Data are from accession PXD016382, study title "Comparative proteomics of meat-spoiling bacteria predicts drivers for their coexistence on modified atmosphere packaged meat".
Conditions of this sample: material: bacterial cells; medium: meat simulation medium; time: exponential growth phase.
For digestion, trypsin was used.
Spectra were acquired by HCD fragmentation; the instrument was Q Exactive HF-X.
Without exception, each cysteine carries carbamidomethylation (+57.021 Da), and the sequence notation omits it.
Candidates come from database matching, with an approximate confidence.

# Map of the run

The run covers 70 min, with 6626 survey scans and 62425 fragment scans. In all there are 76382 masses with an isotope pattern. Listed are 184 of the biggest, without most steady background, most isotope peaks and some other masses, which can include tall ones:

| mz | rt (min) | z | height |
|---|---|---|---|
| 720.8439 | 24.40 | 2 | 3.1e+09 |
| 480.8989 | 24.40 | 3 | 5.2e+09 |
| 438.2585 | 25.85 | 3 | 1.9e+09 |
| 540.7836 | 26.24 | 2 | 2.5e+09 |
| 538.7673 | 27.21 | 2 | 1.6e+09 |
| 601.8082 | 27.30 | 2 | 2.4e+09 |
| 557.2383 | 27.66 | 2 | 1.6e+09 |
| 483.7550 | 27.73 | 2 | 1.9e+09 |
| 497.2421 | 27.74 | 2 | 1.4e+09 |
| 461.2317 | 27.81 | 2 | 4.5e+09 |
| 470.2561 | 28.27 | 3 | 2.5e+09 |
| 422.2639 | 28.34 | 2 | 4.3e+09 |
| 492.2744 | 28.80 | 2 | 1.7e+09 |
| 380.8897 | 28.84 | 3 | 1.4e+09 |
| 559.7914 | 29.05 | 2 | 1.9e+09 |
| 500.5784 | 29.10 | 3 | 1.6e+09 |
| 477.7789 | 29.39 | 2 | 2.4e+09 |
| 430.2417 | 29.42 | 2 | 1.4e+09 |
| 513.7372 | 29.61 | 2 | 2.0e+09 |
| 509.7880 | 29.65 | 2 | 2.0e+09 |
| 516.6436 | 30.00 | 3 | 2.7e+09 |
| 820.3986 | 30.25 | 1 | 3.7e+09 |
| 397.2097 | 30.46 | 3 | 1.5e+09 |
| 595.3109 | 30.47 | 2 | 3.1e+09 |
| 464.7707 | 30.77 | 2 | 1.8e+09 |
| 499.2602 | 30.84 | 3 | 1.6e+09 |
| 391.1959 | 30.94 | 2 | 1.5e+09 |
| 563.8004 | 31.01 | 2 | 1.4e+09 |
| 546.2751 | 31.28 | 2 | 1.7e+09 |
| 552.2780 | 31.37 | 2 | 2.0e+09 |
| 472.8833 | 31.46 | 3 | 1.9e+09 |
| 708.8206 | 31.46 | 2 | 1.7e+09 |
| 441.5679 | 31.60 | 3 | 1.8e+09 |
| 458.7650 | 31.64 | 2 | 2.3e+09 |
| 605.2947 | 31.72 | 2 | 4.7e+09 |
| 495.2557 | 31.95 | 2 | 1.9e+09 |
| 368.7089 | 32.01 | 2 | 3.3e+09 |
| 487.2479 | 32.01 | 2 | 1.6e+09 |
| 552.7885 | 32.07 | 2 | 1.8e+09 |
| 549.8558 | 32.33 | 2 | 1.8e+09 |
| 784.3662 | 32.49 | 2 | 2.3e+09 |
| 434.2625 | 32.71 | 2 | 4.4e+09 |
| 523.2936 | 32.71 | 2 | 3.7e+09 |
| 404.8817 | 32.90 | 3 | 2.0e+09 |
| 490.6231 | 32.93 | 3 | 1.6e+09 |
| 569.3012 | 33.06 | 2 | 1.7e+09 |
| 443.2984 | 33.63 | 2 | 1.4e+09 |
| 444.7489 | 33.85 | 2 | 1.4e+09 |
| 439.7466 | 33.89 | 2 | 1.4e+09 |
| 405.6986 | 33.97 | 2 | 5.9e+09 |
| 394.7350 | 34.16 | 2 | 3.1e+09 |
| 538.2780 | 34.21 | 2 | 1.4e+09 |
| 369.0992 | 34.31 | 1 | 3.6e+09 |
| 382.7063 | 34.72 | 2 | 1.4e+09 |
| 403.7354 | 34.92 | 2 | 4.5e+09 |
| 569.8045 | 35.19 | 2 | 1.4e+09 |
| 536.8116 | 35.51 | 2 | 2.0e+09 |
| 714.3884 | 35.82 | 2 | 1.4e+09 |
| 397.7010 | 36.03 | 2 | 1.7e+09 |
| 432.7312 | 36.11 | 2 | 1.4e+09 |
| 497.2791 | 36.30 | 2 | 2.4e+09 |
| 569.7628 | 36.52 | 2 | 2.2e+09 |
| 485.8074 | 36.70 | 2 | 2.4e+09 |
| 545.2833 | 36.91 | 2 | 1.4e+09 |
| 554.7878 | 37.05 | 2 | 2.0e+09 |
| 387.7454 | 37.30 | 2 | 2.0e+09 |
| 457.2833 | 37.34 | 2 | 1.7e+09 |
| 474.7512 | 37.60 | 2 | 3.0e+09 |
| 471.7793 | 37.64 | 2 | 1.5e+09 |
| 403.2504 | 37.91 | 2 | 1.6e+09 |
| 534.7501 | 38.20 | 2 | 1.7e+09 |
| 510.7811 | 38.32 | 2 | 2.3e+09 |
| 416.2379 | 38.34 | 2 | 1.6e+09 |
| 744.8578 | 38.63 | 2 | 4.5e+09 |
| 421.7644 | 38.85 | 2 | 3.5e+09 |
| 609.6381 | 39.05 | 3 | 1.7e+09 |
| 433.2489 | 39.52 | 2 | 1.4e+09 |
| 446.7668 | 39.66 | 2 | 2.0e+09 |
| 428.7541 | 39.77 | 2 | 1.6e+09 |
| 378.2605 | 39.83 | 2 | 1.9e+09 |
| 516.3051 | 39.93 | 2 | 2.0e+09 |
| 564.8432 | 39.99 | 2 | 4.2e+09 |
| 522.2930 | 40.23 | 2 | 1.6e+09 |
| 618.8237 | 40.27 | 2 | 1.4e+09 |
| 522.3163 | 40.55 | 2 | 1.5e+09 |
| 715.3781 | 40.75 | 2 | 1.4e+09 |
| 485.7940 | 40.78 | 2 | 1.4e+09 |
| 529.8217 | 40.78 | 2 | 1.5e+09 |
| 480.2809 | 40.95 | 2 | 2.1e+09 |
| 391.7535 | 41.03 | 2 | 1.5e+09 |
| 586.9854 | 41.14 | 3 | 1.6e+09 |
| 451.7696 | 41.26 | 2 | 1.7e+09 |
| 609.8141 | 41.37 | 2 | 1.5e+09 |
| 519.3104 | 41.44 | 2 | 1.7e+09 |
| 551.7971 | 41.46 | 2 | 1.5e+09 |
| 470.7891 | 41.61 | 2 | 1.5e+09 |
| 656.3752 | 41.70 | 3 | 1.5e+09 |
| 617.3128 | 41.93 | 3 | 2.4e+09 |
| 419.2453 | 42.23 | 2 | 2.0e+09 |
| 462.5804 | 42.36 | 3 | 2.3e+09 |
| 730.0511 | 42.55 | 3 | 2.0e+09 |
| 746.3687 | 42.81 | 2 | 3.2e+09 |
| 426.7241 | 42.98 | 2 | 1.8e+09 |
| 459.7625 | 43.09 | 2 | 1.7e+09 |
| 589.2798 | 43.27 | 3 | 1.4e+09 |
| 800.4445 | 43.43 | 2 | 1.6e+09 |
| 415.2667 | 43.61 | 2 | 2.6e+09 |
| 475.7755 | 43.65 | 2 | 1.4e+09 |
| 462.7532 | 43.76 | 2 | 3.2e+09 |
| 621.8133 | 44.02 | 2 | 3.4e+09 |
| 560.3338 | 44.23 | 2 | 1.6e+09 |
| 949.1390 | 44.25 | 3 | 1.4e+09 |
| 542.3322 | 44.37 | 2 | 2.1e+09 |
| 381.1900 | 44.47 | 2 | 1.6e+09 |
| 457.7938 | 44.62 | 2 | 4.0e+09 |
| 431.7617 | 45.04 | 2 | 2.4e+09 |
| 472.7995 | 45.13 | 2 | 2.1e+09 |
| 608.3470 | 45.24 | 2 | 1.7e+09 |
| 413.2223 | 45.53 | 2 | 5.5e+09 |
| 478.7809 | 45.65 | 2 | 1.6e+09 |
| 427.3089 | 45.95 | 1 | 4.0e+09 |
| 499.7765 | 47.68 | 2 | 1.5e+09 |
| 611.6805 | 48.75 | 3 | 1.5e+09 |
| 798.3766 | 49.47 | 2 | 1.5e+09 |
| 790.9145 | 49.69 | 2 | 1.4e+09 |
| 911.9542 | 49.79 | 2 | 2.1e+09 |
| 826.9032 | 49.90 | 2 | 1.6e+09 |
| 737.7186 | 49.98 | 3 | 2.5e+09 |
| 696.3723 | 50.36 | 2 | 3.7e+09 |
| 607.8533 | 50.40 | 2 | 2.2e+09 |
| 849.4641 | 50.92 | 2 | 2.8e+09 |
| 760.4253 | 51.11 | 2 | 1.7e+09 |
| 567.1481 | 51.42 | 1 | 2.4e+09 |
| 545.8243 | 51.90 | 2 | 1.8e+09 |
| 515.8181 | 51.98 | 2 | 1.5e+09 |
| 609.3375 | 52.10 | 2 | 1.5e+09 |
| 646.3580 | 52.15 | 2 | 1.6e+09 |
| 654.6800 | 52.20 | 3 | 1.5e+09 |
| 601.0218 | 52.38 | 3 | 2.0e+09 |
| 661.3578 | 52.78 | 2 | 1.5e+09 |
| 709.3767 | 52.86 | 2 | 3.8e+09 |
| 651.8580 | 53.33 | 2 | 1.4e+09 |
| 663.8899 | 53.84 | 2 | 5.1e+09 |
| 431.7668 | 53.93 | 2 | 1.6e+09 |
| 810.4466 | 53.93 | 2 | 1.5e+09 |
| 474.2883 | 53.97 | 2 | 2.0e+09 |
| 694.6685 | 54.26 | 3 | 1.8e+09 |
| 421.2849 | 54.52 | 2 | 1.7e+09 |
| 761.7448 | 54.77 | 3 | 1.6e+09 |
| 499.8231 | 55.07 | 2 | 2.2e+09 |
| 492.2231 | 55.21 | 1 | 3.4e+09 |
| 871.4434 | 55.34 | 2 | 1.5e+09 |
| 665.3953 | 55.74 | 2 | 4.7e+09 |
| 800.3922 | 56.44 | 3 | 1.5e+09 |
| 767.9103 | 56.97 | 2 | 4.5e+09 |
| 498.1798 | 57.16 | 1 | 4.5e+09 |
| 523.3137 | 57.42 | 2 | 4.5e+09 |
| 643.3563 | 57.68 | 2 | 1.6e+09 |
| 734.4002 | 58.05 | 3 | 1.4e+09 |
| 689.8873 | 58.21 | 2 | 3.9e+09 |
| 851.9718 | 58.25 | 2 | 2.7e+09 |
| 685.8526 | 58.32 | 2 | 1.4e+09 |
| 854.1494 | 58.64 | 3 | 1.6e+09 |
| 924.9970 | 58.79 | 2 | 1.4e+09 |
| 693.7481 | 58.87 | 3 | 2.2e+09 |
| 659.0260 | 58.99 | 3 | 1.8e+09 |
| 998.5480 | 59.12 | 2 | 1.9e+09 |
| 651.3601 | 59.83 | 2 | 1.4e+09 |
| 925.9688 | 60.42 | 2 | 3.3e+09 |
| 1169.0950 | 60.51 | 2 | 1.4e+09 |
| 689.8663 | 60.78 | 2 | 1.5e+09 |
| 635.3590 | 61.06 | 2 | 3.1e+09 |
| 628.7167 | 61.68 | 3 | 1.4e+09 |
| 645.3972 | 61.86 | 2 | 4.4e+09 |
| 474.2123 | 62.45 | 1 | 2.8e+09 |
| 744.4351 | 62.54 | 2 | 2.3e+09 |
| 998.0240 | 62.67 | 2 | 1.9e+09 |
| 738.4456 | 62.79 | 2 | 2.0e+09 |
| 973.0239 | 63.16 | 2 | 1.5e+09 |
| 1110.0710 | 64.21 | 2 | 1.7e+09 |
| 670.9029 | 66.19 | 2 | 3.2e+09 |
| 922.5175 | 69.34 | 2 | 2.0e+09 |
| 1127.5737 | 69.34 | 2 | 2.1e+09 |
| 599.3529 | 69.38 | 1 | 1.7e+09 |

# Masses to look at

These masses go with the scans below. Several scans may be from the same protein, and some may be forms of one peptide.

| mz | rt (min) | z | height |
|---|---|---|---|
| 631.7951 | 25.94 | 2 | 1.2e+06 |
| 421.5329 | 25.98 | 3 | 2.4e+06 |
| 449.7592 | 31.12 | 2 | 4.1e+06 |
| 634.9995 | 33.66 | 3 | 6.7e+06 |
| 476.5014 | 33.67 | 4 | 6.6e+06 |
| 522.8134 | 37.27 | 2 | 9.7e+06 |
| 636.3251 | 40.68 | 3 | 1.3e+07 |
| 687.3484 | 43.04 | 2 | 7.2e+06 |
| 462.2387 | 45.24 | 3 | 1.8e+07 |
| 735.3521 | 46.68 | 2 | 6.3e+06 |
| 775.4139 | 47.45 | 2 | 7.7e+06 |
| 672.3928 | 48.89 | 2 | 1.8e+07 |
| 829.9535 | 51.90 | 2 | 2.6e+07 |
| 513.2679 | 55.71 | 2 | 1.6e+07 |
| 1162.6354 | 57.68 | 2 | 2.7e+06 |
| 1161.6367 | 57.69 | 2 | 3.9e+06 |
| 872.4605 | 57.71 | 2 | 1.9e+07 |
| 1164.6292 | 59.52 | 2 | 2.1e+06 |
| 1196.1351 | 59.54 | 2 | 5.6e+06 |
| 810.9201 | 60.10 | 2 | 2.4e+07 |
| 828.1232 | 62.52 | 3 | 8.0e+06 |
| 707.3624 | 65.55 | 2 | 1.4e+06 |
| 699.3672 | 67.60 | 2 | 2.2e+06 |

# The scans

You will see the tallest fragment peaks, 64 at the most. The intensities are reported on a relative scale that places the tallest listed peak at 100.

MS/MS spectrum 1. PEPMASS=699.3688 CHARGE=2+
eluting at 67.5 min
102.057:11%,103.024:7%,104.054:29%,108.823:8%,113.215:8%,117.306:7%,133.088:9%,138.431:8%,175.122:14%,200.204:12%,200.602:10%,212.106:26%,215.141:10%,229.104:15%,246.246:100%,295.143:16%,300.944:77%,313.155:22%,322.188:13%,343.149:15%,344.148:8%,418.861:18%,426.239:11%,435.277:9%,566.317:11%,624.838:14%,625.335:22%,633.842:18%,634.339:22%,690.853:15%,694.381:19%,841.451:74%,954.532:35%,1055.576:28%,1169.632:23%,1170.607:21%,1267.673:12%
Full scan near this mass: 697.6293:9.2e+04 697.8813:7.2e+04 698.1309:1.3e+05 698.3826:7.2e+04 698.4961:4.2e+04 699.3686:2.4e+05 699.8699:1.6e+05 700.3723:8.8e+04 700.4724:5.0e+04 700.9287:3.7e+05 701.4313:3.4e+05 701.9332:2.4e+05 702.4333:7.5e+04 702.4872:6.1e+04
Likeliest peptide: MPNTLFQMLFR
Certainty: secure
Close rivals: none close
Source protein: Pyruvate carboxylase (RAK27_16805, A0AAW9K6R5)
Labelled peaks:
imm(M) 104.054
y1 175.122
int. PN 212.106
int. TL 215.141
b2 229.104
int. PNT-H2O 295.143
int. PNT 313.155
y2 322.188
b3 343.149
int. PNTL 426.239
y3 435.277
y4 566.317
y10-H2O++ 624.838
y10-NH3++ 625.335
y10++ 633.842
y10++ 13C 634.339
prec-NH3++ 690.853
y5 694.381
y6 841.451
y7 954.532
y8 1055.576
y9 1169.632

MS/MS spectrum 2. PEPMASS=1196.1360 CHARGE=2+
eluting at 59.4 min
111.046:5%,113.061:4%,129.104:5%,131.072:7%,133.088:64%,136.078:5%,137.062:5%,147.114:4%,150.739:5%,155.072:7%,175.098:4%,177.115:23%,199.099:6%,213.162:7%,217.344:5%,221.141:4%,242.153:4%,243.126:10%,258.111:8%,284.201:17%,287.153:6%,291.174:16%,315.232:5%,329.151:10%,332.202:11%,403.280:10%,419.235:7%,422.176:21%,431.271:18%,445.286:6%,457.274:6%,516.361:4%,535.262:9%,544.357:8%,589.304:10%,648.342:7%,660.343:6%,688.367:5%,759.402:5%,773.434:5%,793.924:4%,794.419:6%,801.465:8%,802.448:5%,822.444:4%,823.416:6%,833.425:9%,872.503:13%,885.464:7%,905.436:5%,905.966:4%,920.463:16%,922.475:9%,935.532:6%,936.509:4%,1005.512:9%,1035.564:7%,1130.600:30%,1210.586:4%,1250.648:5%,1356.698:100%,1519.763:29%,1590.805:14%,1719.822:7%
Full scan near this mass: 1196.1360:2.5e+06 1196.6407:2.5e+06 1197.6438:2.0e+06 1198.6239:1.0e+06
Likeliest peptide: VLAFIQEAYPEPISGQLICDK
Certainty: secure
Close rivals: none close
Source protein: Bifunctional ligase/repressor BirA (birA, A0AAW9K0D8)
Labelled peaks:
y1-H2O 129.104
imm(Y) 136.078
y1 147.114
b2 213.162
int. IQ 242.153
int. QE 258.111
b3 284.201
int. QEA 329.151
int. LAF 332.202
y3 422.176
b4 431.271
int. LAFI 445.286
a5 516.361
y4 535.262
b5 544.357
y5 648.342
b7 801.465
y7 833.425
b8 872.503
y8 920.463
b9 1035.564
y10 1130.600
y12 1356.698
y13 1519.763
y14 1590.805

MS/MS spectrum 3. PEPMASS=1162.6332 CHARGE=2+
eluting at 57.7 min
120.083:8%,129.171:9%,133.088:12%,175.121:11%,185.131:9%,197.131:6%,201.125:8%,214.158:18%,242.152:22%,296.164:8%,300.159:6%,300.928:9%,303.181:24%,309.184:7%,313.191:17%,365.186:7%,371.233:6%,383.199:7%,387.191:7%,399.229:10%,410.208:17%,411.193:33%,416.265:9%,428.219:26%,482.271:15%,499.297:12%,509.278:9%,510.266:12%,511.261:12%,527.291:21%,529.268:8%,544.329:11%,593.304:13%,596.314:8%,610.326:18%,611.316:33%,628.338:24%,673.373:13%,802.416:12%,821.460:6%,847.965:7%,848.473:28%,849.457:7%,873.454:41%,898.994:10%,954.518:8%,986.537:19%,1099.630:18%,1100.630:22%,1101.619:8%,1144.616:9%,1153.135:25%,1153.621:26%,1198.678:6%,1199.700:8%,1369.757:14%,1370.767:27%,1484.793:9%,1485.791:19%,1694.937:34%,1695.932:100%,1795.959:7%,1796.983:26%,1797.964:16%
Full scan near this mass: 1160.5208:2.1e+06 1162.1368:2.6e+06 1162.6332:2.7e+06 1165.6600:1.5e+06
Likeliest peptide: QLADVTPIDGNVLIAEEQIGAR at M+2
Certainty: probable
Close rivals: QLADVTPIDGN(deam)VLIAEEQIGAR at M+1, outside chance
Deamidation and a 13C precursor both add about 1 Da.
Source protein: Bifunctional ligase/repressor BirA (birA, A0AAW9K0D8)
Labelled peaks, assuming the first:
y1 175.121
int. LA 185.131
int. VT 201.125
a2 214.158
b2 242.152
b3-NH3 296.164
int. LAD 300.159
y3 303.181
b3 313.191
int. PIDG 383.199
int. ADVT 387.191
int. LADV 399.229
b4-H2O 410.208
b4-NH3 411.193
y4 416.265
b4 428.219
a5 499.297
b5-H2O 509.278
b5-NH3 510.266
b5 527.291
y5 544.329
int. PIDGNV 596.314
b6-H2O 610.326
b6-NH3 611.316
b6 628.338
y6 673.373
y7 802.416
b8-NH3 821.460
y16++ 847.965
y16++ 13C 848.473
y8 873.454
y9 986.537
y10 1099.630
y10 13C 1100.630
prec-NH3++ 1153.135
y11 1198.678
y13 1369.757
y13 13C 1370.767
y14 1484.793
y14 13C 1485.791
y16 1694.937
y16 13C 1695.932
y17 1795.959

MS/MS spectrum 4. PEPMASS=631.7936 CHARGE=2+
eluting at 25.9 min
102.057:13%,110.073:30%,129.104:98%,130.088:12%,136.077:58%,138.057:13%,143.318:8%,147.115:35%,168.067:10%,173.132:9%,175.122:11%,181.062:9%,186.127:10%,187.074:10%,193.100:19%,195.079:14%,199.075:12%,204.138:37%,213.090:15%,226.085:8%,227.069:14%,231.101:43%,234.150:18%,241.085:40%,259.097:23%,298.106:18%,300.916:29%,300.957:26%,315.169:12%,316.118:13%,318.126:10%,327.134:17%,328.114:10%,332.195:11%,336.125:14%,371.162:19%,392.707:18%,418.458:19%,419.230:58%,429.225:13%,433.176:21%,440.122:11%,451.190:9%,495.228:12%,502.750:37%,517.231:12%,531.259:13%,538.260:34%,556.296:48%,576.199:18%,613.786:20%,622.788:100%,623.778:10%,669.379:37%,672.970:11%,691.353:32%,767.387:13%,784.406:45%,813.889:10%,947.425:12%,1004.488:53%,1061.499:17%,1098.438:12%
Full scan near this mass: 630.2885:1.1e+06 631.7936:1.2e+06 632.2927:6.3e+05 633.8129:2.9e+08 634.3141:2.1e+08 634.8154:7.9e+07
Likeliest peptide: EEGYDIHSQGK
Certainty: secure
Close rivals: none close
Source protein: Bifunctional ligase/repressor BirA (birA, A0AAW9K0D8)
Labelled peaks:
a1 102.057
imm(H) 110.073
y1-H2O 129.104
y1-NH3 130.088
imm(Y) 136.077
y1 147.115
y2-H2O 186.127
int. EG 187.074
y2 204.138
a2 231.101
b2-H2O 241.085
b2 259.097
b3-H2O 298.106
y3-NH3 315.169
b3 316.118
y3 332.195
int. GYD 336.125
y7++ 392.707
y4 419.230
y9++ 502.750
y5 556.296
b5-H2O 576.199
prec-H2O++ 622.788
y6 669.379
y7 784.406
y9 1004.488

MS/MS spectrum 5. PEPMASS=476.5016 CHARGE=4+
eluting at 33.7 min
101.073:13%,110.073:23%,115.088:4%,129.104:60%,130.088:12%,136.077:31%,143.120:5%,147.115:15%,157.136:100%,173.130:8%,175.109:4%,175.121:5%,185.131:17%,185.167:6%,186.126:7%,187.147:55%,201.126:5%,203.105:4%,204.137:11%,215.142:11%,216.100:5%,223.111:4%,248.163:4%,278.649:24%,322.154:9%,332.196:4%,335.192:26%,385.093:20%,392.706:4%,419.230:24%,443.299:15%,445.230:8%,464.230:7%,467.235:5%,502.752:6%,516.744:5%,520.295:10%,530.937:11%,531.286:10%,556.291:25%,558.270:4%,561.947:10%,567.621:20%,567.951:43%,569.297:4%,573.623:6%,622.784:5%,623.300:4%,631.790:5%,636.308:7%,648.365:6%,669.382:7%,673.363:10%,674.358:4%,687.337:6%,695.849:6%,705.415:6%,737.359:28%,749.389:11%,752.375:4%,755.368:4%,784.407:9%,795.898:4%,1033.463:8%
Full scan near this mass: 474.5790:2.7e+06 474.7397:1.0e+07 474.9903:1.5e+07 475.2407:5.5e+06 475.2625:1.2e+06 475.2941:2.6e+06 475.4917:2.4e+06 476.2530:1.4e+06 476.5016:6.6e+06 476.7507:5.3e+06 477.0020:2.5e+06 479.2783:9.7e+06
Against scan 4, this peptide measures about 640.40 Da heavier. The peaks in common include scan 4's y2, y3, y4, y5, y6, y7, y7++ and y9++.
Likeliest peptide: AIQSLKEEGYDIHSQGK
Certainty: secure
Close rivals: none close
Source protein: Bifunctional ligase/repressor BirA (birA, A0AAW9K0D8)
Labelled peaks:
imm(Q) 101.073
imm(H) 110.073
y1-H2O 129.104
y1-NH3 130.088
imm(Y) 136.077
y1 147.115
a2 157.136
int. SL-CO 173.130
b2 185.131
y2-H2O 186.126
int. SL 201.126
y2 204.137
int. QS 216.100
y5++ 278.649
y3 332.196
y6++ 335.192
y7++ 392.706
y4 419.230
y12+++ 464.230
y9++ 502.752
y14+++ 530.937
y5 556.291
y10-H2O++ 558.270
y15+++ 573.623
y11-H2O++ 622.784
y11++ 631.790
y6 669.382
b12++ 674.358
y12++ 695.849
y7 784.407
y14++ 795.898

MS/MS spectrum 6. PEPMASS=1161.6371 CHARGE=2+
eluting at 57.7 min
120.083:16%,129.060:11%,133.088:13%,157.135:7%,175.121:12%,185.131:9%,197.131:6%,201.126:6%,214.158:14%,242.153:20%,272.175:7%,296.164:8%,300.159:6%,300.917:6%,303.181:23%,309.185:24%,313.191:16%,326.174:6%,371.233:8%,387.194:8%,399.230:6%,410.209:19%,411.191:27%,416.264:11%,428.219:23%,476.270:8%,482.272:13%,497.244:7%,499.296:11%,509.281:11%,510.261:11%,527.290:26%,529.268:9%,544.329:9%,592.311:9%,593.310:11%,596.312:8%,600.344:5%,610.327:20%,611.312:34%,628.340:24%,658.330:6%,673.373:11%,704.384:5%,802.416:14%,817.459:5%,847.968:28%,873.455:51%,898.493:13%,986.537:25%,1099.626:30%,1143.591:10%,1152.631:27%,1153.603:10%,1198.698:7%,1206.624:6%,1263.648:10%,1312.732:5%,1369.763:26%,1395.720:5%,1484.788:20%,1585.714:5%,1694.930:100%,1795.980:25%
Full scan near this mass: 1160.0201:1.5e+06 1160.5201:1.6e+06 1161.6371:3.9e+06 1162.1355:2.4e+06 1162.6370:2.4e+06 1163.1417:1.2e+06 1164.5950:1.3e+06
Likeliest peptide: QLADVTPIDGNVLIAEEQIGAR
Certainty: secure
Close rivals: none close
Source protein: Bifunctional ligase/repressor BirA (birA, A0AAW9K0D8)
Labelled peaks:
int. LA-CO 157.135
y1 175.121
int. LA 185.131
int. VT 201.126
a2 214.158
b2 242.153
b3-NH3 296.164
int. LAD 300.159
y3 303.181
b3 313.191
int. PID 326.174
int. ADVT 387.194
int. LADV 399.230
b4-H2O 410.209
b4-NH3 411.191
y4 416.264
b4 428.219
int. PIDGN 497.244
a5 499.296
b5-H2O 509.281
b5-NH3 510.261
b5 527.290
y5 544.329
int. PIDGNV 596.312
a6 600.344
b6-H2O 610.327
b6-NH3 611.312
b6 628.340
y6 673.373
y7 802.416
y16++ 847.968
y8 873.455
y17++ 898.493
y9 986.537
y10 1099.626
prec-H2O++ 1152.631
y11 1198.698
b12-NH3 1206.624
y12 1312.732
y13 1369.763
y14 1484.788
y16 1694.930
y17 1795.980

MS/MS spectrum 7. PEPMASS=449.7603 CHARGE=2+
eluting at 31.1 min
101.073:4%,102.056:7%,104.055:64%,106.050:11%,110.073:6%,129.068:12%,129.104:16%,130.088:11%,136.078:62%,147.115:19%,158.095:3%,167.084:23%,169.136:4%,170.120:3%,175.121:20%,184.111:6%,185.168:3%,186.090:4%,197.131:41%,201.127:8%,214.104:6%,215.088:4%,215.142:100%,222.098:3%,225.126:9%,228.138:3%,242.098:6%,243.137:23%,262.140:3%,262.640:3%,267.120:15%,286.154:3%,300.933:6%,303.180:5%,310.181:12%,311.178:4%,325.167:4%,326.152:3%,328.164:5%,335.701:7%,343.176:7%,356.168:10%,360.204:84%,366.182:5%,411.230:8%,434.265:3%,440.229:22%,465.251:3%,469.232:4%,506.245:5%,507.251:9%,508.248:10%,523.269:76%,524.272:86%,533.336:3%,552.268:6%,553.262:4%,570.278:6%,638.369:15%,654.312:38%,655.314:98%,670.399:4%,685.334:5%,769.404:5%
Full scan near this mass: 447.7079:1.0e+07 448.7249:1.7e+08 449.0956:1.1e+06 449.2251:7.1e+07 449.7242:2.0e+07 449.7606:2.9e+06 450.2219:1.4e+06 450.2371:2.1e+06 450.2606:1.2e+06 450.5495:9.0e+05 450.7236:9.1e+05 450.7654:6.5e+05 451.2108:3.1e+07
Likeliest peptide: DIHVISSK
Certainty: uncertain
Close rivals: none close
Source protein: Bifunctional ligase/repressor BirA (birA, A0AAW9K0D8), if the peptide is right
Labelled peaks:
imm(H) 110.073
y1-H2O 129.104
y1-NH3 130.088
y1 147.115
a2 201.127
y6++ 335.701
b3 366.182
y4 434.265
b4 465.251
y5 533.336
y6 670.399

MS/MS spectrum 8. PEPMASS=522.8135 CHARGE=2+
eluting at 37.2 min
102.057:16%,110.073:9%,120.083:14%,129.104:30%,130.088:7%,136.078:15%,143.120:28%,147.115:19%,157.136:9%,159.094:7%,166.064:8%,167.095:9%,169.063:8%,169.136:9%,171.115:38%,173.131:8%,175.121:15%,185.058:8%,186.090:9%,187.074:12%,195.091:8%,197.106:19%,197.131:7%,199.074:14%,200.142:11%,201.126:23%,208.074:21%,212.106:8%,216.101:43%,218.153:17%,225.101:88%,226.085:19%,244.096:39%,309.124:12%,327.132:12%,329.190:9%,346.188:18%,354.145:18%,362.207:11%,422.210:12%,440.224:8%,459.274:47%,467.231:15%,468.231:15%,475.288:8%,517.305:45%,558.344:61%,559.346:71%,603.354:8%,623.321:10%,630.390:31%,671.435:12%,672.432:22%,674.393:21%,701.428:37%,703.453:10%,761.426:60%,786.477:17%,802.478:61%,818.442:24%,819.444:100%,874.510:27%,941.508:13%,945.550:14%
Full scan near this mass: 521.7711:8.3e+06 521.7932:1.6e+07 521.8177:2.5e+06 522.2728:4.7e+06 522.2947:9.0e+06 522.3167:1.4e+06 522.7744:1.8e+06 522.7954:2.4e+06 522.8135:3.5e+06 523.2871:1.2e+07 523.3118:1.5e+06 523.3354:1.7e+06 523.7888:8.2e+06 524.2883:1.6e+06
Likeliest peptide: VAISAQLNTK
Certainty: secure
Close rivals: none close
Source protein: Bifunctional ligase/repressor BirA (birA, A0AAW9K0D8)
Labelled peaks:
y1-H2O 129.104
y1-NH3 130.088
a2 143.120
y1 147.115
b2 171.115
y6-NH3++ 329.190
y3 362.207
y5 603.354
y6 674.393
y7 761.426
y8 874.510
y9 945.550
Probably co-isolated: NETALGLEAK, charge 2, m/z 523.29; its peaks: y2 218.153, b2 244.096, y5 517.305, y6 630.390, y7 701.428, y8 802.478

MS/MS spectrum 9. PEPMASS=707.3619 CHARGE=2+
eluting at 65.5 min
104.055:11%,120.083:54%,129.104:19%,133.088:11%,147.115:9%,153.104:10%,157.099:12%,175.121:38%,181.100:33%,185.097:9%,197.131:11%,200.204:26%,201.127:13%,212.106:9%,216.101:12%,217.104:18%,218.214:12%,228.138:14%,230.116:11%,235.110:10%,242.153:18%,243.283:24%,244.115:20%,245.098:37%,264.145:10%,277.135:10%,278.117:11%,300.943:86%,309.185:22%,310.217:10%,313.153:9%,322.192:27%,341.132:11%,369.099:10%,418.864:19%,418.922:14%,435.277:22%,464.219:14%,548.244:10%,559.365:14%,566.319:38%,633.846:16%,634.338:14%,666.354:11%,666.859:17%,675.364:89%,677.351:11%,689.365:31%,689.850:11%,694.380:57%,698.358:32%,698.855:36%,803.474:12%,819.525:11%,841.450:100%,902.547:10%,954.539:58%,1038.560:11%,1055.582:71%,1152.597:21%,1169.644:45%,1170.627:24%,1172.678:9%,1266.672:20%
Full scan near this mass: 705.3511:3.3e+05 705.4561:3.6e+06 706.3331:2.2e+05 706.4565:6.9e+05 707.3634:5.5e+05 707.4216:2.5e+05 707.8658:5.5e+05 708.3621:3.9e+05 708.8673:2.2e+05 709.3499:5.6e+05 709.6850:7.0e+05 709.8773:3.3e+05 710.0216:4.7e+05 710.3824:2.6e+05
Relative to scan 1, the neutral mass is about 15.99 Da heavier. Shared peaks include that scan's y2, y3, y4, y5, y6, y7, y8 and y10++.
Likeliest peptide: M(ox)PNTLFQMLFR
Certainty: secure
Close rivals: none close
Source protein: Pyruvate carboxylase (RAK27_16805, A0AAW9K6R5)
Labelled peaks:
imm(M) 104.055
imm(F) 120.083
y1 175.121
b2-CH4SO 181.100
int. PN 212.106
int. NT 216.101
a2 217.104
b2 245.098
int. PNT 313.153
y2 322.192
b3-H2O 341.132
y3 435.277
y4 566.319
y10++ 633.846
prec-CH4SO++ 675.364
y5-NH3 677.351
y5 694.380
prec-H2O++ 698.358
prec-NH3++ 698.855
y6 841.450
y7 954.539
y8-NH3 1038.560
y8 1055.582
y9-NH3 1152.597
y10 1266.672

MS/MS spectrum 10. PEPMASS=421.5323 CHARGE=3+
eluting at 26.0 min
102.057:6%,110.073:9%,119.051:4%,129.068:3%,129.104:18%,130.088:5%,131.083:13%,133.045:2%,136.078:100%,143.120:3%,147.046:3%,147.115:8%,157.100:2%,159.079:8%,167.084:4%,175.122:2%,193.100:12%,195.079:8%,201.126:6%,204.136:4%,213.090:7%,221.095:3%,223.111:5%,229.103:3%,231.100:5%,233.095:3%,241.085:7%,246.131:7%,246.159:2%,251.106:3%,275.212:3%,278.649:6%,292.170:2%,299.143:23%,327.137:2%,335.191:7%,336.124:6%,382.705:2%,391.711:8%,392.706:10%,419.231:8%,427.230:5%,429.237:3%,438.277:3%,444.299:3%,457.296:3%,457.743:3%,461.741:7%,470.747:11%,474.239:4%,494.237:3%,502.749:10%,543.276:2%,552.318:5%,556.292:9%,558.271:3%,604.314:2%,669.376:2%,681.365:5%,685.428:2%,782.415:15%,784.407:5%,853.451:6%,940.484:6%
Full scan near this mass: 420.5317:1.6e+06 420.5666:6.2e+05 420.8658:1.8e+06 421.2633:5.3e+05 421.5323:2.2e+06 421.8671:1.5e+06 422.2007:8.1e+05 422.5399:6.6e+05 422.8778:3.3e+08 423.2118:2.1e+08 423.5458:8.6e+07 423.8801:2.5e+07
Same neutral mass as scan 4, at another charge and at about the same time. The peaks in common include that scan's y1, y2, y4, y5, y6, y7, y7++ and y9++.
Likeliest peptide: EEGYDIHSQGK
Certainty: secure
Close rivals: none close
Source protein: Bifunctional ligase/repressor BirA (birA, A0AAW9K0D8)
Labelled peaks:
a1 102.057
imm(H) 110.073
y1-H2O 129.104
y1-NH3 130.088
imm(Y) 136.078
y1 147.115
int. GY-CO 193.100
y2 204.136
int. GY 221.095
a2 231.100
b2-H2O 241.085
y5++ 278.649
y6++ 335.191
int. GYD 336.124
y7++ 392.706
y4 419.231
y8++ 474.239
y9-NH3++ 494.237
y9++ 502.749
y5 556.292
y10-H2O++ 558.271
y6 669.376
y7 784.407

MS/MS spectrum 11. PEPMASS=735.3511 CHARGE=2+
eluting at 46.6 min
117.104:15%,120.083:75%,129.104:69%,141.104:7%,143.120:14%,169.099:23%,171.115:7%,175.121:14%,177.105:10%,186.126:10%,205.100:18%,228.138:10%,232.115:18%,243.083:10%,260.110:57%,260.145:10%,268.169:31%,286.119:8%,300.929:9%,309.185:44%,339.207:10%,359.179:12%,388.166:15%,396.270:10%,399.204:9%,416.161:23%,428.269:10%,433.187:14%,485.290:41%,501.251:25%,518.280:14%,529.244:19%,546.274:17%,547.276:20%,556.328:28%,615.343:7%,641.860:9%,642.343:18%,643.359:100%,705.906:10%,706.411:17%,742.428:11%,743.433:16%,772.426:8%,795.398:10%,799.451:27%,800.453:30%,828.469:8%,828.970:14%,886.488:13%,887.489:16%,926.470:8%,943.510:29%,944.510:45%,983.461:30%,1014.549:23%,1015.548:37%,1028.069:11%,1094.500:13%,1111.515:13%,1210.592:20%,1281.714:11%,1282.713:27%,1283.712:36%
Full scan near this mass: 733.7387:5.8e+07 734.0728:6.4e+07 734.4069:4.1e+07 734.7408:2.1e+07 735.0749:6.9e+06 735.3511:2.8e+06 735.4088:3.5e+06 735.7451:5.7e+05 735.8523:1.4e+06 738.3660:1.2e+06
Likeliest peptide: VCVQGMTFDDAVK
Certainty: probable
Close rivals: none close
Source protein: Pyruvate carboxylase (RAK27_16805, A0AAW9K6R5)
Labelled peaks:
imm(F) 120.083
y1-H2O 129.104
a2 232.115
b2 260.110
b3 359.179
y5 547.276
y7 795.398
y9 983.461
y10-NH3 1094.500
y10 1111.515
y11 1210.592

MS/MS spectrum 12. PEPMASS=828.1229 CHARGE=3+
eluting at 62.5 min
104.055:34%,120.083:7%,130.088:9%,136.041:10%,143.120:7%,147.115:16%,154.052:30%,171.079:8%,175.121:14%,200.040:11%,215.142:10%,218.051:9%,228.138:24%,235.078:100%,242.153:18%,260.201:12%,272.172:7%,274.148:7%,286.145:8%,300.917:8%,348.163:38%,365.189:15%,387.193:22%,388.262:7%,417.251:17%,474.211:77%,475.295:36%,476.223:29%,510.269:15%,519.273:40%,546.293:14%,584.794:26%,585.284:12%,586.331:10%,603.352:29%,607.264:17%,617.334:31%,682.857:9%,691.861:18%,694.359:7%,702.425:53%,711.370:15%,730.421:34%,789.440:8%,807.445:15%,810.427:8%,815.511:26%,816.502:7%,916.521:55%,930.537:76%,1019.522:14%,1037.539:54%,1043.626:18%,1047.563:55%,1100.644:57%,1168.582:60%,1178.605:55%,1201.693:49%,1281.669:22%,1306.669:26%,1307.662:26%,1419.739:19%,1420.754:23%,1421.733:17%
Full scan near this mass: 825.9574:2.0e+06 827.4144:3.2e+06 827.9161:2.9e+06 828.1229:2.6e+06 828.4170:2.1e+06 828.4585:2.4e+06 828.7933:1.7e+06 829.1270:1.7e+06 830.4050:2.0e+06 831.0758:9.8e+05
Likeliest peptide: VQVEHTITEMITGIDIVQSQIK
Certainty: secure
Close rivals: none close
Source protein: Pyruvate carboxylase (RAK27_16805, A0AAW9K6R5)
Labelled peaks:
imm(M) 104.055
y1-NH3 130.088
y1 147.115
int. TI 215.142
b2 228.138
int. QI 242.153
y2 260.201
int. GID 286.145
int. TGID 387.193
y3 388.262
y4 475.295
b9-H2O++ 510.269
b9++ 519.273
b10++ 584.794
y5-NH3 586.331
y5 603.352
b12-H2O++ 682.857
b12++ 691.861
b6 694.359
y6 702.425
b13-H2O++ 711.370
b7-H2O 789.440
b7 807.445
y7 815.511
y8 930.537
b9-H2O 1019.522
b9 1037.539
y9 1043.626
y10 1100.644
b10 1168.582
y11 1201.693
b11 1281.669
b13-H2O 1421.733
Probably co-isolated: AM(ox)LQM(ox)MSVIAELER, charge 2, m/z 827.41; its peaks: y1 175.121, y3 417.251, y4 546.293, b5 607.264, y5 617.334, y6 730.421, y8 916.521, y9 1047.563

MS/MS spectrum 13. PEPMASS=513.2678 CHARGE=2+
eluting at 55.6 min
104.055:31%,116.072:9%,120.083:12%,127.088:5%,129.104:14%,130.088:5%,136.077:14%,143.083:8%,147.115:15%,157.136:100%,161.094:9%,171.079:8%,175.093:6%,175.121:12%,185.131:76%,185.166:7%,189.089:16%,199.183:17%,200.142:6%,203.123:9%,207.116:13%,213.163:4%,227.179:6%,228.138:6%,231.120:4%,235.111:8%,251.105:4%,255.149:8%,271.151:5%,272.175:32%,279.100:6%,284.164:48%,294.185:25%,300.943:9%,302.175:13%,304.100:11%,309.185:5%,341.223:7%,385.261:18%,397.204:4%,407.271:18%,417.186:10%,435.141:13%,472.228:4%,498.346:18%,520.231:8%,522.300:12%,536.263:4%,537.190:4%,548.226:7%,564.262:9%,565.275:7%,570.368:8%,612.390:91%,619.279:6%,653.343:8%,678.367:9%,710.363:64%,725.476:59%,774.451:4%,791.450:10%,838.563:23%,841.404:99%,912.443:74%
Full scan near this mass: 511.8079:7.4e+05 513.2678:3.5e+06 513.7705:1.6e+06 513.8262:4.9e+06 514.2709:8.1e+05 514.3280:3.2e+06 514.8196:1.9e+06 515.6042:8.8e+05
Likeliest peptide: IAMGMDLFK
Certainty: secure
Close rivals: none close
Source protein: Pyruvate carboxylase (RAK27_16805, A0AAW9K6R5)
Labelled peaks:
imm(M) 104.055
imm(F) 120.083
y1-H2O 129.104
y1-NH3 130.088
y1 147.115
a2 157.136
b2 185.131
y2 294.185
int. GMD 304.100
y3 407.271
int. GMDL 417.186
int. MGMD 435.141
y4 522.300
y5 653.343
y6 710.363
y7 841.404
y8 912.443
Probably co-isolated: STLINLIPR, charge 2, m/z 513.83; its peaks: y1 175.121, b2 189.089, y2 272.175, b3 302.175, y3 385.261, y4 498.346, y5 612.390, y6 725.476, y7 838.563

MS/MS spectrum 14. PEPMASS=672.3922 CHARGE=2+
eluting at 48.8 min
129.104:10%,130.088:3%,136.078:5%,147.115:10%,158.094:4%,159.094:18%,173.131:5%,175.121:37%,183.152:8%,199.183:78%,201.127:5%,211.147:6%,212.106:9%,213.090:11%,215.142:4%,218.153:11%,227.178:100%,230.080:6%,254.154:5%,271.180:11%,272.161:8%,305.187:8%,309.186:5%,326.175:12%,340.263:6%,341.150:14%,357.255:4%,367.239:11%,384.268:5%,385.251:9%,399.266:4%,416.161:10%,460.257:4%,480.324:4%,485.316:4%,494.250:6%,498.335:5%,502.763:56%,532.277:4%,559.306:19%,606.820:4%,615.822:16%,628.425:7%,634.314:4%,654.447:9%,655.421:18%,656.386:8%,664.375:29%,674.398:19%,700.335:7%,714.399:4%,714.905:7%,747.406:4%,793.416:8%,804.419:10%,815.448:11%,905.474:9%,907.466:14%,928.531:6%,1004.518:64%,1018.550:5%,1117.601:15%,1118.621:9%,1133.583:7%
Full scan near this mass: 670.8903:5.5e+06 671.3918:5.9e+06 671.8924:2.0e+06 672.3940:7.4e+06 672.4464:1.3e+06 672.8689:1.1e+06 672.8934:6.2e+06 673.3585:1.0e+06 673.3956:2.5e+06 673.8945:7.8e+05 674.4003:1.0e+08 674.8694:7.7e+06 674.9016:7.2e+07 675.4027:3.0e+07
Likeliest peptide: LILPNEPYVSAK
Certainty: secure
Close rivals: none close
Source protein: a variant or close relative of Pyruvate carboxylase (RAK27_16805, A0AAW9K6R5)
Labelled peaks:
y1-H2O 129.104
y1-NH3 130.088
imm(Y) 136.078
y1 147.115
int. LP-CO 183.152
a2 199.183
y2-NH3 201.127
int. LP 211.147
int. PN 212.106
y2 218.153
b2 227.178
y3 305.187
b3 340.263
int. PNE 341.150
y9-NH3++ 494.250
y9++ 502.763
y10++ 559.306
y6 664.375
int. PNEPYV 700.335
y7 793.416
y8 907.466
y9 1004.518
y10 1117.601

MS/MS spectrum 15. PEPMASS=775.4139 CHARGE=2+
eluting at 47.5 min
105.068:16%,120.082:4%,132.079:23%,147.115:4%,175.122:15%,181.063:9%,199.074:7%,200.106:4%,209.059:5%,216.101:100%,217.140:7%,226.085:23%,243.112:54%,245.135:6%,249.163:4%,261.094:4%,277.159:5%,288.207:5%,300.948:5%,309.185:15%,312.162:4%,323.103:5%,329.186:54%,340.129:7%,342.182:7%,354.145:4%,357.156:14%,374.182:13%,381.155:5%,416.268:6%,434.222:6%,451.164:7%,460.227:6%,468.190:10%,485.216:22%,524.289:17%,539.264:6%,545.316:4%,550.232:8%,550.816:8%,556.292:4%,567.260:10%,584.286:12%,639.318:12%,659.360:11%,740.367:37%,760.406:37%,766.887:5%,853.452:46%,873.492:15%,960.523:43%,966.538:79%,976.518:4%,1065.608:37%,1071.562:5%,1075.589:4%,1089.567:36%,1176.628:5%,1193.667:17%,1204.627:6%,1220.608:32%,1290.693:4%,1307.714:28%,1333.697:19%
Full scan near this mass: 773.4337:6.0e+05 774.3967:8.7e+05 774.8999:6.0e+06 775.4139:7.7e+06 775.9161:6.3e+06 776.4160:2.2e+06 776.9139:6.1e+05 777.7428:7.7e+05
Likeliest peptide: NQNQVLLTDTTFR
Certainty: secure
Close rivals: none close
Source protein: Pyruvate carboxylase (RAK27_16805, A0AAW9K6R5)
Labelled peaks:
imm(F) 120.082
y1 175.122
b2-NH3 226.085
b2 243.112
b3-NH3 340.129
int. NQV 342.182
b3 357.156
b4-NH3 468.190
b4 485.216
y4 524.289
a5 556.292
b5-NH3 567.260
b5 584.286
y5 639.318
y6 740.367
y7 853.452
y8 966.538
y9 1065.608
y10 1193.667
y11-NH3 1290.693
y11 1307.714
Probably co-isolated: SQLMESITNEQLR, charge 2, m/z 774.90; its peaks: b2 216.101, y2 288.207, b3 329.186, y3 416.268, b4 460.227, y5 659.360, y6 760.406, y7 873.492, y8 960.523, y9 1089.567, y10 1220.608, y11 1333.697

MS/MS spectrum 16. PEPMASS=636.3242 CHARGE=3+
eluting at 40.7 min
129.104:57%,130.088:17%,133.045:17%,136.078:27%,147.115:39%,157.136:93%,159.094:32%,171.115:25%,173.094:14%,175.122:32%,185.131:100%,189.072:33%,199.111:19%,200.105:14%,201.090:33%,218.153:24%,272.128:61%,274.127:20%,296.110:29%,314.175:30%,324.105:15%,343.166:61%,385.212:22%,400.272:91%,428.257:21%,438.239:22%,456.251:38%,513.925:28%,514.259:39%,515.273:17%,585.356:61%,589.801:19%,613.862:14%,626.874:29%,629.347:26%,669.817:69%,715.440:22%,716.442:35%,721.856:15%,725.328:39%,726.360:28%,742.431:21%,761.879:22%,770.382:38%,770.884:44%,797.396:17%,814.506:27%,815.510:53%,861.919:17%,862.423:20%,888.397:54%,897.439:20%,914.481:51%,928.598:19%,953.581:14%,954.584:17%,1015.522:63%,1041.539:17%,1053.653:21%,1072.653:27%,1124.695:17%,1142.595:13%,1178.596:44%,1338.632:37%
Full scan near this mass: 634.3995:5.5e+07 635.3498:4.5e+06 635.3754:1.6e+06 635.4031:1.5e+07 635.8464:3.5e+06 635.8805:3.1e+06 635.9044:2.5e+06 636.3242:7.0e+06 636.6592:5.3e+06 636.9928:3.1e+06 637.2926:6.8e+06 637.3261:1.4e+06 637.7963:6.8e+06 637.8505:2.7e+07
Likeliest peptide: IAEAAICYTGDINDPKR
Certainty: secure
Close rivals: none close
Source protein: Pyruvate carboxylase (RAK27_16805, A0AAW9K6R5)
Labelled peaks:
imm(C(cam)) 133.045
imm(Y) 136.078
a2 157.136
int. AE-CO 173.094
y1 175.122
b2 185.131
int. AE 201.090
int. AEA 272.128
int. IC 274.127
int. CY-CO 296.110
b3 314.175
int. CY 324.105
int. DIN 343.166
b4 385.212
y3 400.272
a5 428.257
b5-H2O 438.239
b5 456.251
y10++ 589.801
y5 629.347
y11++ 669.817
y12++ 726.360
y6 742.431
y13++ 761.879
y14++ 797.396
y15++ 861.919
y15++ 13C 862.423
y16++ 897.439
y8 914.481
y9 1015.522
y10 1178.596
y11 1338.632

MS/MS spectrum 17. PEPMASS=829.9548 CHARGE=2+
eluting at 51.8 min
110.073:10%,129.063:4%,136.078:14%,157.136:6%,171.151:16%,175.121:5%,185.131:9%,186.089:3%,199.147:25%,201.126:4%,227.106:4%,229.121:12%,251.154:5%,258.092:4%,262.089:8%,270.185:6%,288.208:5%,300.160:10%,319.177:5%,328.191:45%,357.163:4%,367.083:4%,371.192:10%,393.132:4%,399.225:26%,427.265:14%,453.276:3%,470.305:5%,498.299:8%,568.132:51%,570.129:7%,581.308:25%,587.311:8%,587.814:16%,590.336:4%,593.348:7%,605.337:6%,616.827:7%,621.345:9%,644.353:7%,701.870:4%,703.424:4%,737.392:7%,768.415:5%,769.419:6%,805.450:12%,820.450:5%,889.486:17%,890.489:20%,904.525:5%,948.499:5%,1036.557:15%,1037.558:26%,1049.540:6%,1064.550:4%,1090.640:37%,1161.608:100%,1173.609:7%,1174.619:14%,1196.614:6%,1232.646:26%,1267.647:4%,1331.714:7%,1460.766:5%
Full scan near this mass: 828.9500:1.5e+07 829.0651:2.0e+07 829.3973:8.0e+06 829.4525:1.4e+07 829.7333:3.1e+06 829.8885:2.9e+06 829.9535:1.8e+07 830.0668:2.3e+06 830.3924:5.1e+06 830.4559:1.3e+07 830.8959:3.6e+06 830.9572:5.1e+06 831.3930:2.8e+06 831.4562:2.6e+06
Likeliest peptide: VVEVAPCVSISTELR
Certainty: secure
Close rivals: none close
Source protein: Pyruvate carboxylase (RAK27_16805, A0AAW9K6R5)
Labelled peaks:
a2 171.151
y1 175.121
b2 199.147
int. SI 201.126
int. VE 229.121
int. PC 258.092
y2 288.208
int. EVA 300.160
b3 328.191
int. PCV 357.163
b4 427.265
a5 470.305
b5 498.299
y10++ 581.308
y5 605.337
y11++ 616.827
y7 805.450
y8 904.525
b10-H2O 1036.557
y9 1064.550
y10 1161.608
y11 1232.646
y12 1331.714
y13 1460.766
Probably co-isolated: ALADLHFGEIATVSGR, charge 2, m/z 828.95; its peaks: b2 185.131, y3 319.177, y6 590.336, b6 621.345, b7 768.415, y9 889.486, y11 1173.609

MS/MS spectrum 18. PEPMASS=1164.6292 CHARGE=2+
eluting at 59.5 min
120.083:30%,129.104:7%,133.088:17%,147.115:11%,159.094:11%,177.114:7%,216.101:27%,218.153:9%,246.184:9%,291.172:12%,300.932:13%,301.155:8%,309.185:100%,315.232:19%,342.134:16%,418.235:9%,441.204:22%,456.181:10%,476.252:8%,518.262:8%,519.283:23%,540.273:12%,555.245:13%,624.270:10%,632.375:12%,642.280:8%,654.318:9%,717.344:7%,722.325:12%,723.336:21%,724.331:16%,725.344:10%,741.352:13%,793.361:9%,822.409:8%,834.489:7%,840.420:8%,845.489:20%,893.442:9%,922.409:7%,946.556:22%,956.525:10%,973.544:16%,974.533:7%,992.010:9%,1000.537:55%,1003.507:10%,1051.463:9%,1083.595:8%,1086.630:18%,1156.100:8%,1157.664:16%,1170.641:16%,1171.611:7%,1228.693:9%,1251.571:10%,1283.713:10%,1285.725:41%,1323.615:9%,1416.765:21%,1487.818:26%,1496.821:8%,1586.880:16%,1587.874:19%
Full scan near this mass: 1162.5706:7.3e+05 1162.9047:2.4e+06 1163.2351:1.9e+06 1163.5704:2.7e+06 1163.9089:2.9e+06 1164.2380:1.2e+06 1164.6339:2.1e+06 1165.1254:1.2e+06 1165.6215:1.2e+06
Likeliest peptide: TNIPFMQNVISHPIFLSGNAK
Certainty: probable
Close rivals: none close
Source protein: Pyruvate carboxylase (RAK27_16805, A0AAW9K6R5)
Labelled peaks:
imm(F) 120.083
y1-H2O 129.104
y1 147.115
b2 216.101
y2 218.153
y5 476.252
int. PFMQNV 717.344
y9 946.556
y18++ 1000.537
y11 1170.641

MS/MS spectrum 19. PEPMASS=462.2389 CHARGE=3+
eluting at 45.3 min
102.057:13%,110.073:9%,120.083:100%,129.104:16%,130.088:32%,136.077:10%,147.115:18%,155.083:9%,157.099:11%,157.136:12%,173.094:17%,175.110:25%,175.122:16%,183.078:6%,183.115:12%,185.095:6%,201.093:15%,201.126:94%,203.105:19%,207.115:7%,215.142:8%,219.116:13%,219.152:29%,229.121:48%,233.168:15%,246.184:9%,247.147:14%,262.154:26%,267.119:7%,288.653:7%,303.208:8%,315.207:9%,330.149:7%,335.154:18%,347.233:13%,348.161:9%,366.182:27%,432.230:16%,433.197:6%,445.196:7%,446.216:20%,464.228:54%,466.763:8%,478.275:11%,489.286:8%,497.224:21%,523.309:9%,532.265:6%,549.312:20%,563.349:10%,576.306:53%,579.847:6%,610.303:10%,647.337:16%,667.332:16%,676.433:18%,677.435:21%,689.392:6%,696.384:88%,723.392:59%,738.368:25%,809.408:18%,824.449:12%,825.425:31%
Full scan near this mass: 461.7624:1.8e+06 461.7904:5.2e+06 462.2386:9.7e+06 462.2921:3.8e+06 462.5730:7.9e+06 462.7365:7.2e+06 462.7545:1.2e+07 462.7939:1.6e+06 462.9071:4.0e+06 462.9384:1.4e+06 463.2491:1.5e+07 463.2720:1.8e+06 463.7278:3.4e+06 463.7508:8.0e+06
Likeliest peptide: DLHMIGAAIQCR
Certainty: secure
Close rivals: none close
Source protein: a variant or close relative of Pyruvate carboxylase (RAK27_16805, A0AAW9K6R5)
Labelled peaks:
imm(H) 110.073
y1 175.122
a2 201.126
b2 229.121
y4++ 288.653
y2 335.154
b3 366.182
b4 497.224
b5 610.303
y5 647.337
b6 667.332
b7 738.368
b8 809.408
Probably co-isolated: VEFAMTVK, charge 2, m/z 462.75; its peaks: y1 147.115, y2 246.184, y3 347.233, y4 478.275, y5 549.312, y6 696.384, y7 825.425

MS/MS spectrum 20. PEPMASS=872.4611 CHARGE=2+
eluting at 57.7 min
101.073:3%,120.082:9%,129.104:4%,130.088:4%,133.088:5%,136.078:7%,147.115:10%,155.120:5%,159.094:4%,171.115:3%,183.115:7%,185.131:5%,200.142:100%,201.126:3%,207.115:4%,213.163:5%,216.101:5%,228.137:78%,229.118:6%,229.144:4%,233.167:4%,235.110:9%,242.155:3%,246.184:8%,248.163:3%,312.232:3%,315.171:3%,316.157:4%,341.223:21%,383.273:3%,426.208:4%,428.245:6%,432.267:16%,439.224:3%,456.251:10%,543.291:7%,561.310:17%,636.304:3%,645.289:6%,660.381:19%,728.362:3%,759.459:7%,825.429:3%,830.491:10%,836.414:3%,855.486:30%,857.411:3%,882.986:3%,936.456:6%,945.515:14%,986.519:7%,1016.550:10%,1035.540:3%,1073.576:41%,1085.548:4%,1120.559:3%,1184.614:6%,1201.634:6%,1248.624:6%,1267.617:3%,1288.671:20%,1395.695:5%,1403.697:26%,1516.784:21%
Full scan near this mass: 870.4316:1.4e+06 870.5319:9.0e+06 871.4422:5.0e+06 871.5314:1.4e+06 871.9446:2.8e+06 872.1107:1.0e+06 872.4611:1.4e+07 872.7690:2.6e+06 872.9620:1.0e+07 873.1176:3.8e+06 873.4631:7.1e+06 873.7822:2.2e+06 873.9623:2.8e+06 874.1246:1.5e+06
Likeliest peptide: NILDSQGADAVVEWVK
Certainty: secure
Close rivals: none close
Source protein: Pyruvate carboxylase (RAK27_16805, A0AAW9K6R5)
Labelled peaks:
imm(Q) 101.073
y1-H2O 129.104
y1-NH3 130.088
y1 147.115
imm(W) 159.094
int. AV 171.115
a2 200.142
int. SQ 216.101
b2 228.137
y2 246.184
int. LDS 316.157
b3 341.223
y3 432.267
b4-NH3 439.224
b4 456.251
y4 561.310
y5 660.381
b7 728.362
y7 830.491
y8 945.515
y9 1016.550
y10 1073.576
y11-NH3 1184.614
y11 1201.634
y12 1288.671
y13 1403.697
y14 1516.784

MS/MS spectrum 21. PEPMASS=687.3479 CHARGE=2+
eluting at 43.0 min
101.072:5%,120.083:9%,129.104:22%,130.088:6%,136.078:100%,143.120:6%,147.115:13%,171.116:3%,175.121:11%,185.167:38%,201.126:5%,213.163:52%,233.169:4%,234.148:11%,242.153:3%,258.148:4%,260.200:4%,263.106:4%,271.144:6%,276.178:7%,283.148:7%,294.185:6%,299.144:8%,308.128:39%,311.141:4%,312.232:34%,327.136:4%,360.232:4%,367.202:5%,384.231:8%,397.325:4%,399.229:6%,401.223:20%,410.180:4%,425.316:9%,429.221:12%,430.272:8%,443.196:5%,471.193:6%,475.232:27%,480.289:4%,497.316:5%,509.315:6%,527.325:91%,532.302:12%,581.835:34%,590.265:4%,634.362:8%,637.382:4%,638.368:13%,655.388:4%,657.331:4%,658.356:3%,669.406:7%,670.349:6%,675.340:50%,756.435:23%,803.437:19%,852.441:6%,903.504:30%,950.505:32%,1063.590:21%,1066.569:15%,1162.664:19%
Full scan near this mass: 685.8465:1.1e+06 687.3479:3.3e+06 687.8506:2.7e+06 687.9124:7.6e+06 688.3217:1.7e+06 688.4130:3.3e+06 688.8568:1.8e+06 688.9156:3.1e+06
Likeliest peptide: SGYYFTQPPVSK
Certainty: secure
Close rivals: none close
Source protein: Bifunctional ligase/repressor BirA (birA, A0AAW9K0D8)
Labelled peaks:
imm(Q) 101.072
imm(F) 120.083
y1-H2O 129.104
y1-NH3 130.088
imm(Y) 136.078
y1 147.115
y2 234.148
int. PPV 294.185
b3 308.128
y4 430.272
a4 443.196
b4 471.193
y5-H2O 509.315
y5 527.325
y6 655.388
y7 756.435
y8 903.504
y9 1066.569
Probably co-isolated: VIVLFKPSSQEK, charge 2, m/z 687.91; its peaks: b2 213.163, b3 312.232, b4 425.316, y6 675.340, y7 803.437, y8 950.505, y9 1063.590, y10 1162.664

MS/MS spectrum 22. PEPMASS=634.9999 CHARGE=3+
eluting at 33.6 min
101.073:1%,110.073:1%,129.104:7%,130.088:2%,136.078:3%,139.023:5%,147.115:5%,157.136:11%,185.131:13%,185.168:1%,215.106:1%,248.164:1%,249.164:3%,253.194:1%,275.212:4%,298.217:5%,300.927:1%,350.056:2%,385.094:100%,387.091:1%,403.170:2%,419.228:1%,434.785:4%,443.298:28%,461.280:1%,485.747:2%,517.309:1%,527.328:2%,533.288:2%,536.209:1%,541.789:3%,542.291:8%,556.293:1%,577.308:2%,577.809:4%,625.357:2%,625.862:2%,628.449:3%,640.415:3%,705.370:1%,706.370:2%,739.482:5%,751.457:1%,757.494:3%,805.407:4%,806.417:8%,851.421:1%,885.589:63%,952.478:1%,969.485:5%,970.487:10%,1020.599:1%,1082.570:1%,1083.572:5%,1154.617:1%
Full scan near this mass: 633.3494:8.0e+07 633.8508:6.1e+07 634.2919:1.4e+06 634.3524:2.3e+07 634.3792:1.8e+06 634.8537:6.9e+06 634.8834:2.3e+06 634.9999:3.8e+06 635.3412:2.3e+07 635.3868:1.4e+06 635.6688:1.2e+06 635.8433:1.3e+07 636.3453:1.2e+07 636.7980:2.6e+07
Same neutral mass as scan 5, at another charge and at about the same time. Shared peaks include that scan's b2, y1, y4 and y5.
Likeliest peptide: AIQSLKEEGYDIHSQGK
Certainty: probable
Close rivals: none close
Source protein: Bifunctional ligase/repressor BirA (birA, A0AAW9K0D8)
Labelled peaks:
imm(H) 110.073
y1-NH3 130.088
imm(Y) 136.078
y1 147.115
a2 157.136
b2 185.131
y4 419.228
y5 556.293
y15-NH3++ 851.421

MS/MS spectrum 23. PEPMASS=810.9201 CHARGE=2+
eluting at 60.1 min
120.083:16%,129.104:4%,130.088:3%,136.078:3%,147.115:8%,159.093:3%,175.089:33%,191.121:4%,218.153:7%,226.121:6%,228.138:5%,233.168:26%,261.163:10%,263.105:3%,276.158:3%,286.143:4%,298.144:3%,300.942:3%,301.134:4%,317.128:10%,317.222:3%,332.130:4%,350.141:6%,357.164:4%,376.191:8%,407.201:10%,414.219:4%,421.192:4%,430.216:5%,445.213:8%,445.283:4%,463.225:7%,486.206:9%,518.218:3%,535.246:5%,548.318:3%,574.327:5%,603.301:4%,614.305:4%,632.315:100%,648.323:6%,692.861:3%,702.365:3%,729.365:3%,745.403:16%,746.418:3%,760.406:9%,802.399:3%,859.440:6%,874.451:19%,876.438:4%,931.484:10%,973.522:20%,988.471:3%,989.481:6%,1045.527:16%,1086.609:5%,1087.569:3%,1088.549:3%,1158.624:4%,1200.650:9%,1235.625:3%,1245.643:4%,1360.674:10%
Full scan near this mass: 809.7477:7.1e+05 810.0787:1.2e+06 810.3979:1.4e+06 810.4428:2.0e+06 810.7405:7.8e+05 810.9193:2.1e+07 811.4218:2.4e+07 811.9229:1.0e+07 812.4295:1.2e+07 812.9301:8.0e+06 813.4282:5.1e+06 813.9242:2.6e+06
Likeliest peptide: IFDSLNWIPQMEK
Certainty: secure
Close rivals: none close
Source protein: Pyruvate carboxylase (RAK27_16805, A0AAW9K6R5)
Labelled peaks:
imm(F) 120.083
y1-H2O 129.104
y1-NH3 130.088
y1 147.115
imm(W) 159.093
int. PQ 226.121
int. LN 228.138
a2 233.168
b2 261.163
int. FD 263.105
y2 276.158
int. NW 301.134
int. FDS-H2O 332.130
int. FDS 350.141
int. PQM 357.164
b3 376.191
y3 407.201
int. LNW 414.219
b4-H2O 445.213
b4 463.225
int. PQME 486.206
y5-H2O 614.305
y5 632.315
y6 745.403
prec-NH3++ 802.399
b7 876.438
y7 931.484
y8 1045.527
y10 1245.643
y11 1360.674

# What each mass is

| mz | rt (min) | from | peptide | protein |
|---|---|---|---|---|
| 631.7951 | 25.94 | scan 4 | EEGYDIHSQGK | birA |
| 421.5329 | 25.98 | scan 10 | EEGYDIHSQGK | birA |
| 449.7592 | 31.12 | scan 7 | DIHVISSK (only a guess) | birA, if the peptide is right |
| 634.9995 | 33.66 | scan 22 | AIQSLKEEGYDIHSQGK | birA |
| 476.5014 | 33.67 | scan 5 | AIQSLKEEGYDIHSQGK | birA |
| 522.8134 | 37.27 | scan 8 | VAISAQLNTK | birA |
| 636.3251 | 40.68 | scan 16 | IAEAAICYTGDINDPKR | Pyruvate carboxylase (A0AAW9K6R5) |
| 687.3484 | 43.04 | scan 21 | SGYYFTQPPVSK | birA |
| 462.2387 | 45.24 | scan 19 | DLHMIGAAIQCR | a variant or close relative of Pyruvate carboxylase (A0AAW9K6R5) |
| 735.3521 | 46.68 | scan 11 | VCVQGMTFDDAVK | Pyruvate carboxylase (A0AAW9K6R5) |
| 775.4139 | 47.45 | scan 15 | NQNQVLLTDTTFR | Pyruvate carboxylase (A0AAW9K6R5) |
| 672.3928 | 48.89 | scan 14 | LILPNEPYVSAK | a variant or close relative of Pyruvate carboxylase (A0AAW9K6R5) |
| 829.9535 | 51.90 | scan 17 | VVEVAPCVSISTELR | Pyruvate carboxylase (A0AAW9K6R5) |
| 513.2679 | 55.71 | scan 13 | IAMGMDLFK | Pyruvate carboxylase (A0AAW9K6R5) |
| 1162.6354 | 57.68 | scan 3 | QLADVTPIDGNVLIAEEQIGAR at M+2 | birA |
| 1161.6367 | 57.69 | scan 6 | QLADVTPIDGNVLIAEEQIGAR | birA |
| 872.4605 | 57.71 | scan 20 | NILDSQGADAVVEWVK | Pyruvate carboxylase (A0AAW9K6R5) |
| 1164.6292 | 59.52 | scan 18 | TNIPFMQNVISHPIFLSGNAK | Pyruvate carboxylase (A0AAW9K6R5) |
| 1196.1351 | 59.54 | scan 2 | VLAFIQEAYPEPISGQLICDK | birA |
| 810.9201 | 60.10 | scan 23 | IFDSLNWIPQMEK | Pyruvate carboxylase (A0AAW9K6R5) |
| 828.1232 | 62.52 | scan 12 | VQVEHTITEMITGIDIVQSQIK | Pyruvate carboxylase (A0AAW9K6R5) |
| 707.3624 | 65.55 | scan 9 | M(ox)PNTLFQMLFR | Pyruvate carboxylase (A0AAW9K6R5) |
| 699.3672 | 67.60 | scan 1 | MPNTLFQMLFR | Pyruvate carboxylase (A0AAW9K6R5) |

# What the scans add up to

- Scans 1, 9, 11, 12, 13, 14, 15, 16, 17, 18, 19, 20 and 23: 12 peptides of Pyruvate carboxylase (RAK27_16805, A0AAW9K6R5) or of its close relatives.
- Scans 2, 3, 4, 5, 6, 8, 10, 21 and 22: 6 peptides of Bifunctional ligase/repressor BirA (birA, A0AAW9K0D8). These scans cover residues 8-28, 39-77 and 98-119 of its 329 residues. Scan 7 may belong here too.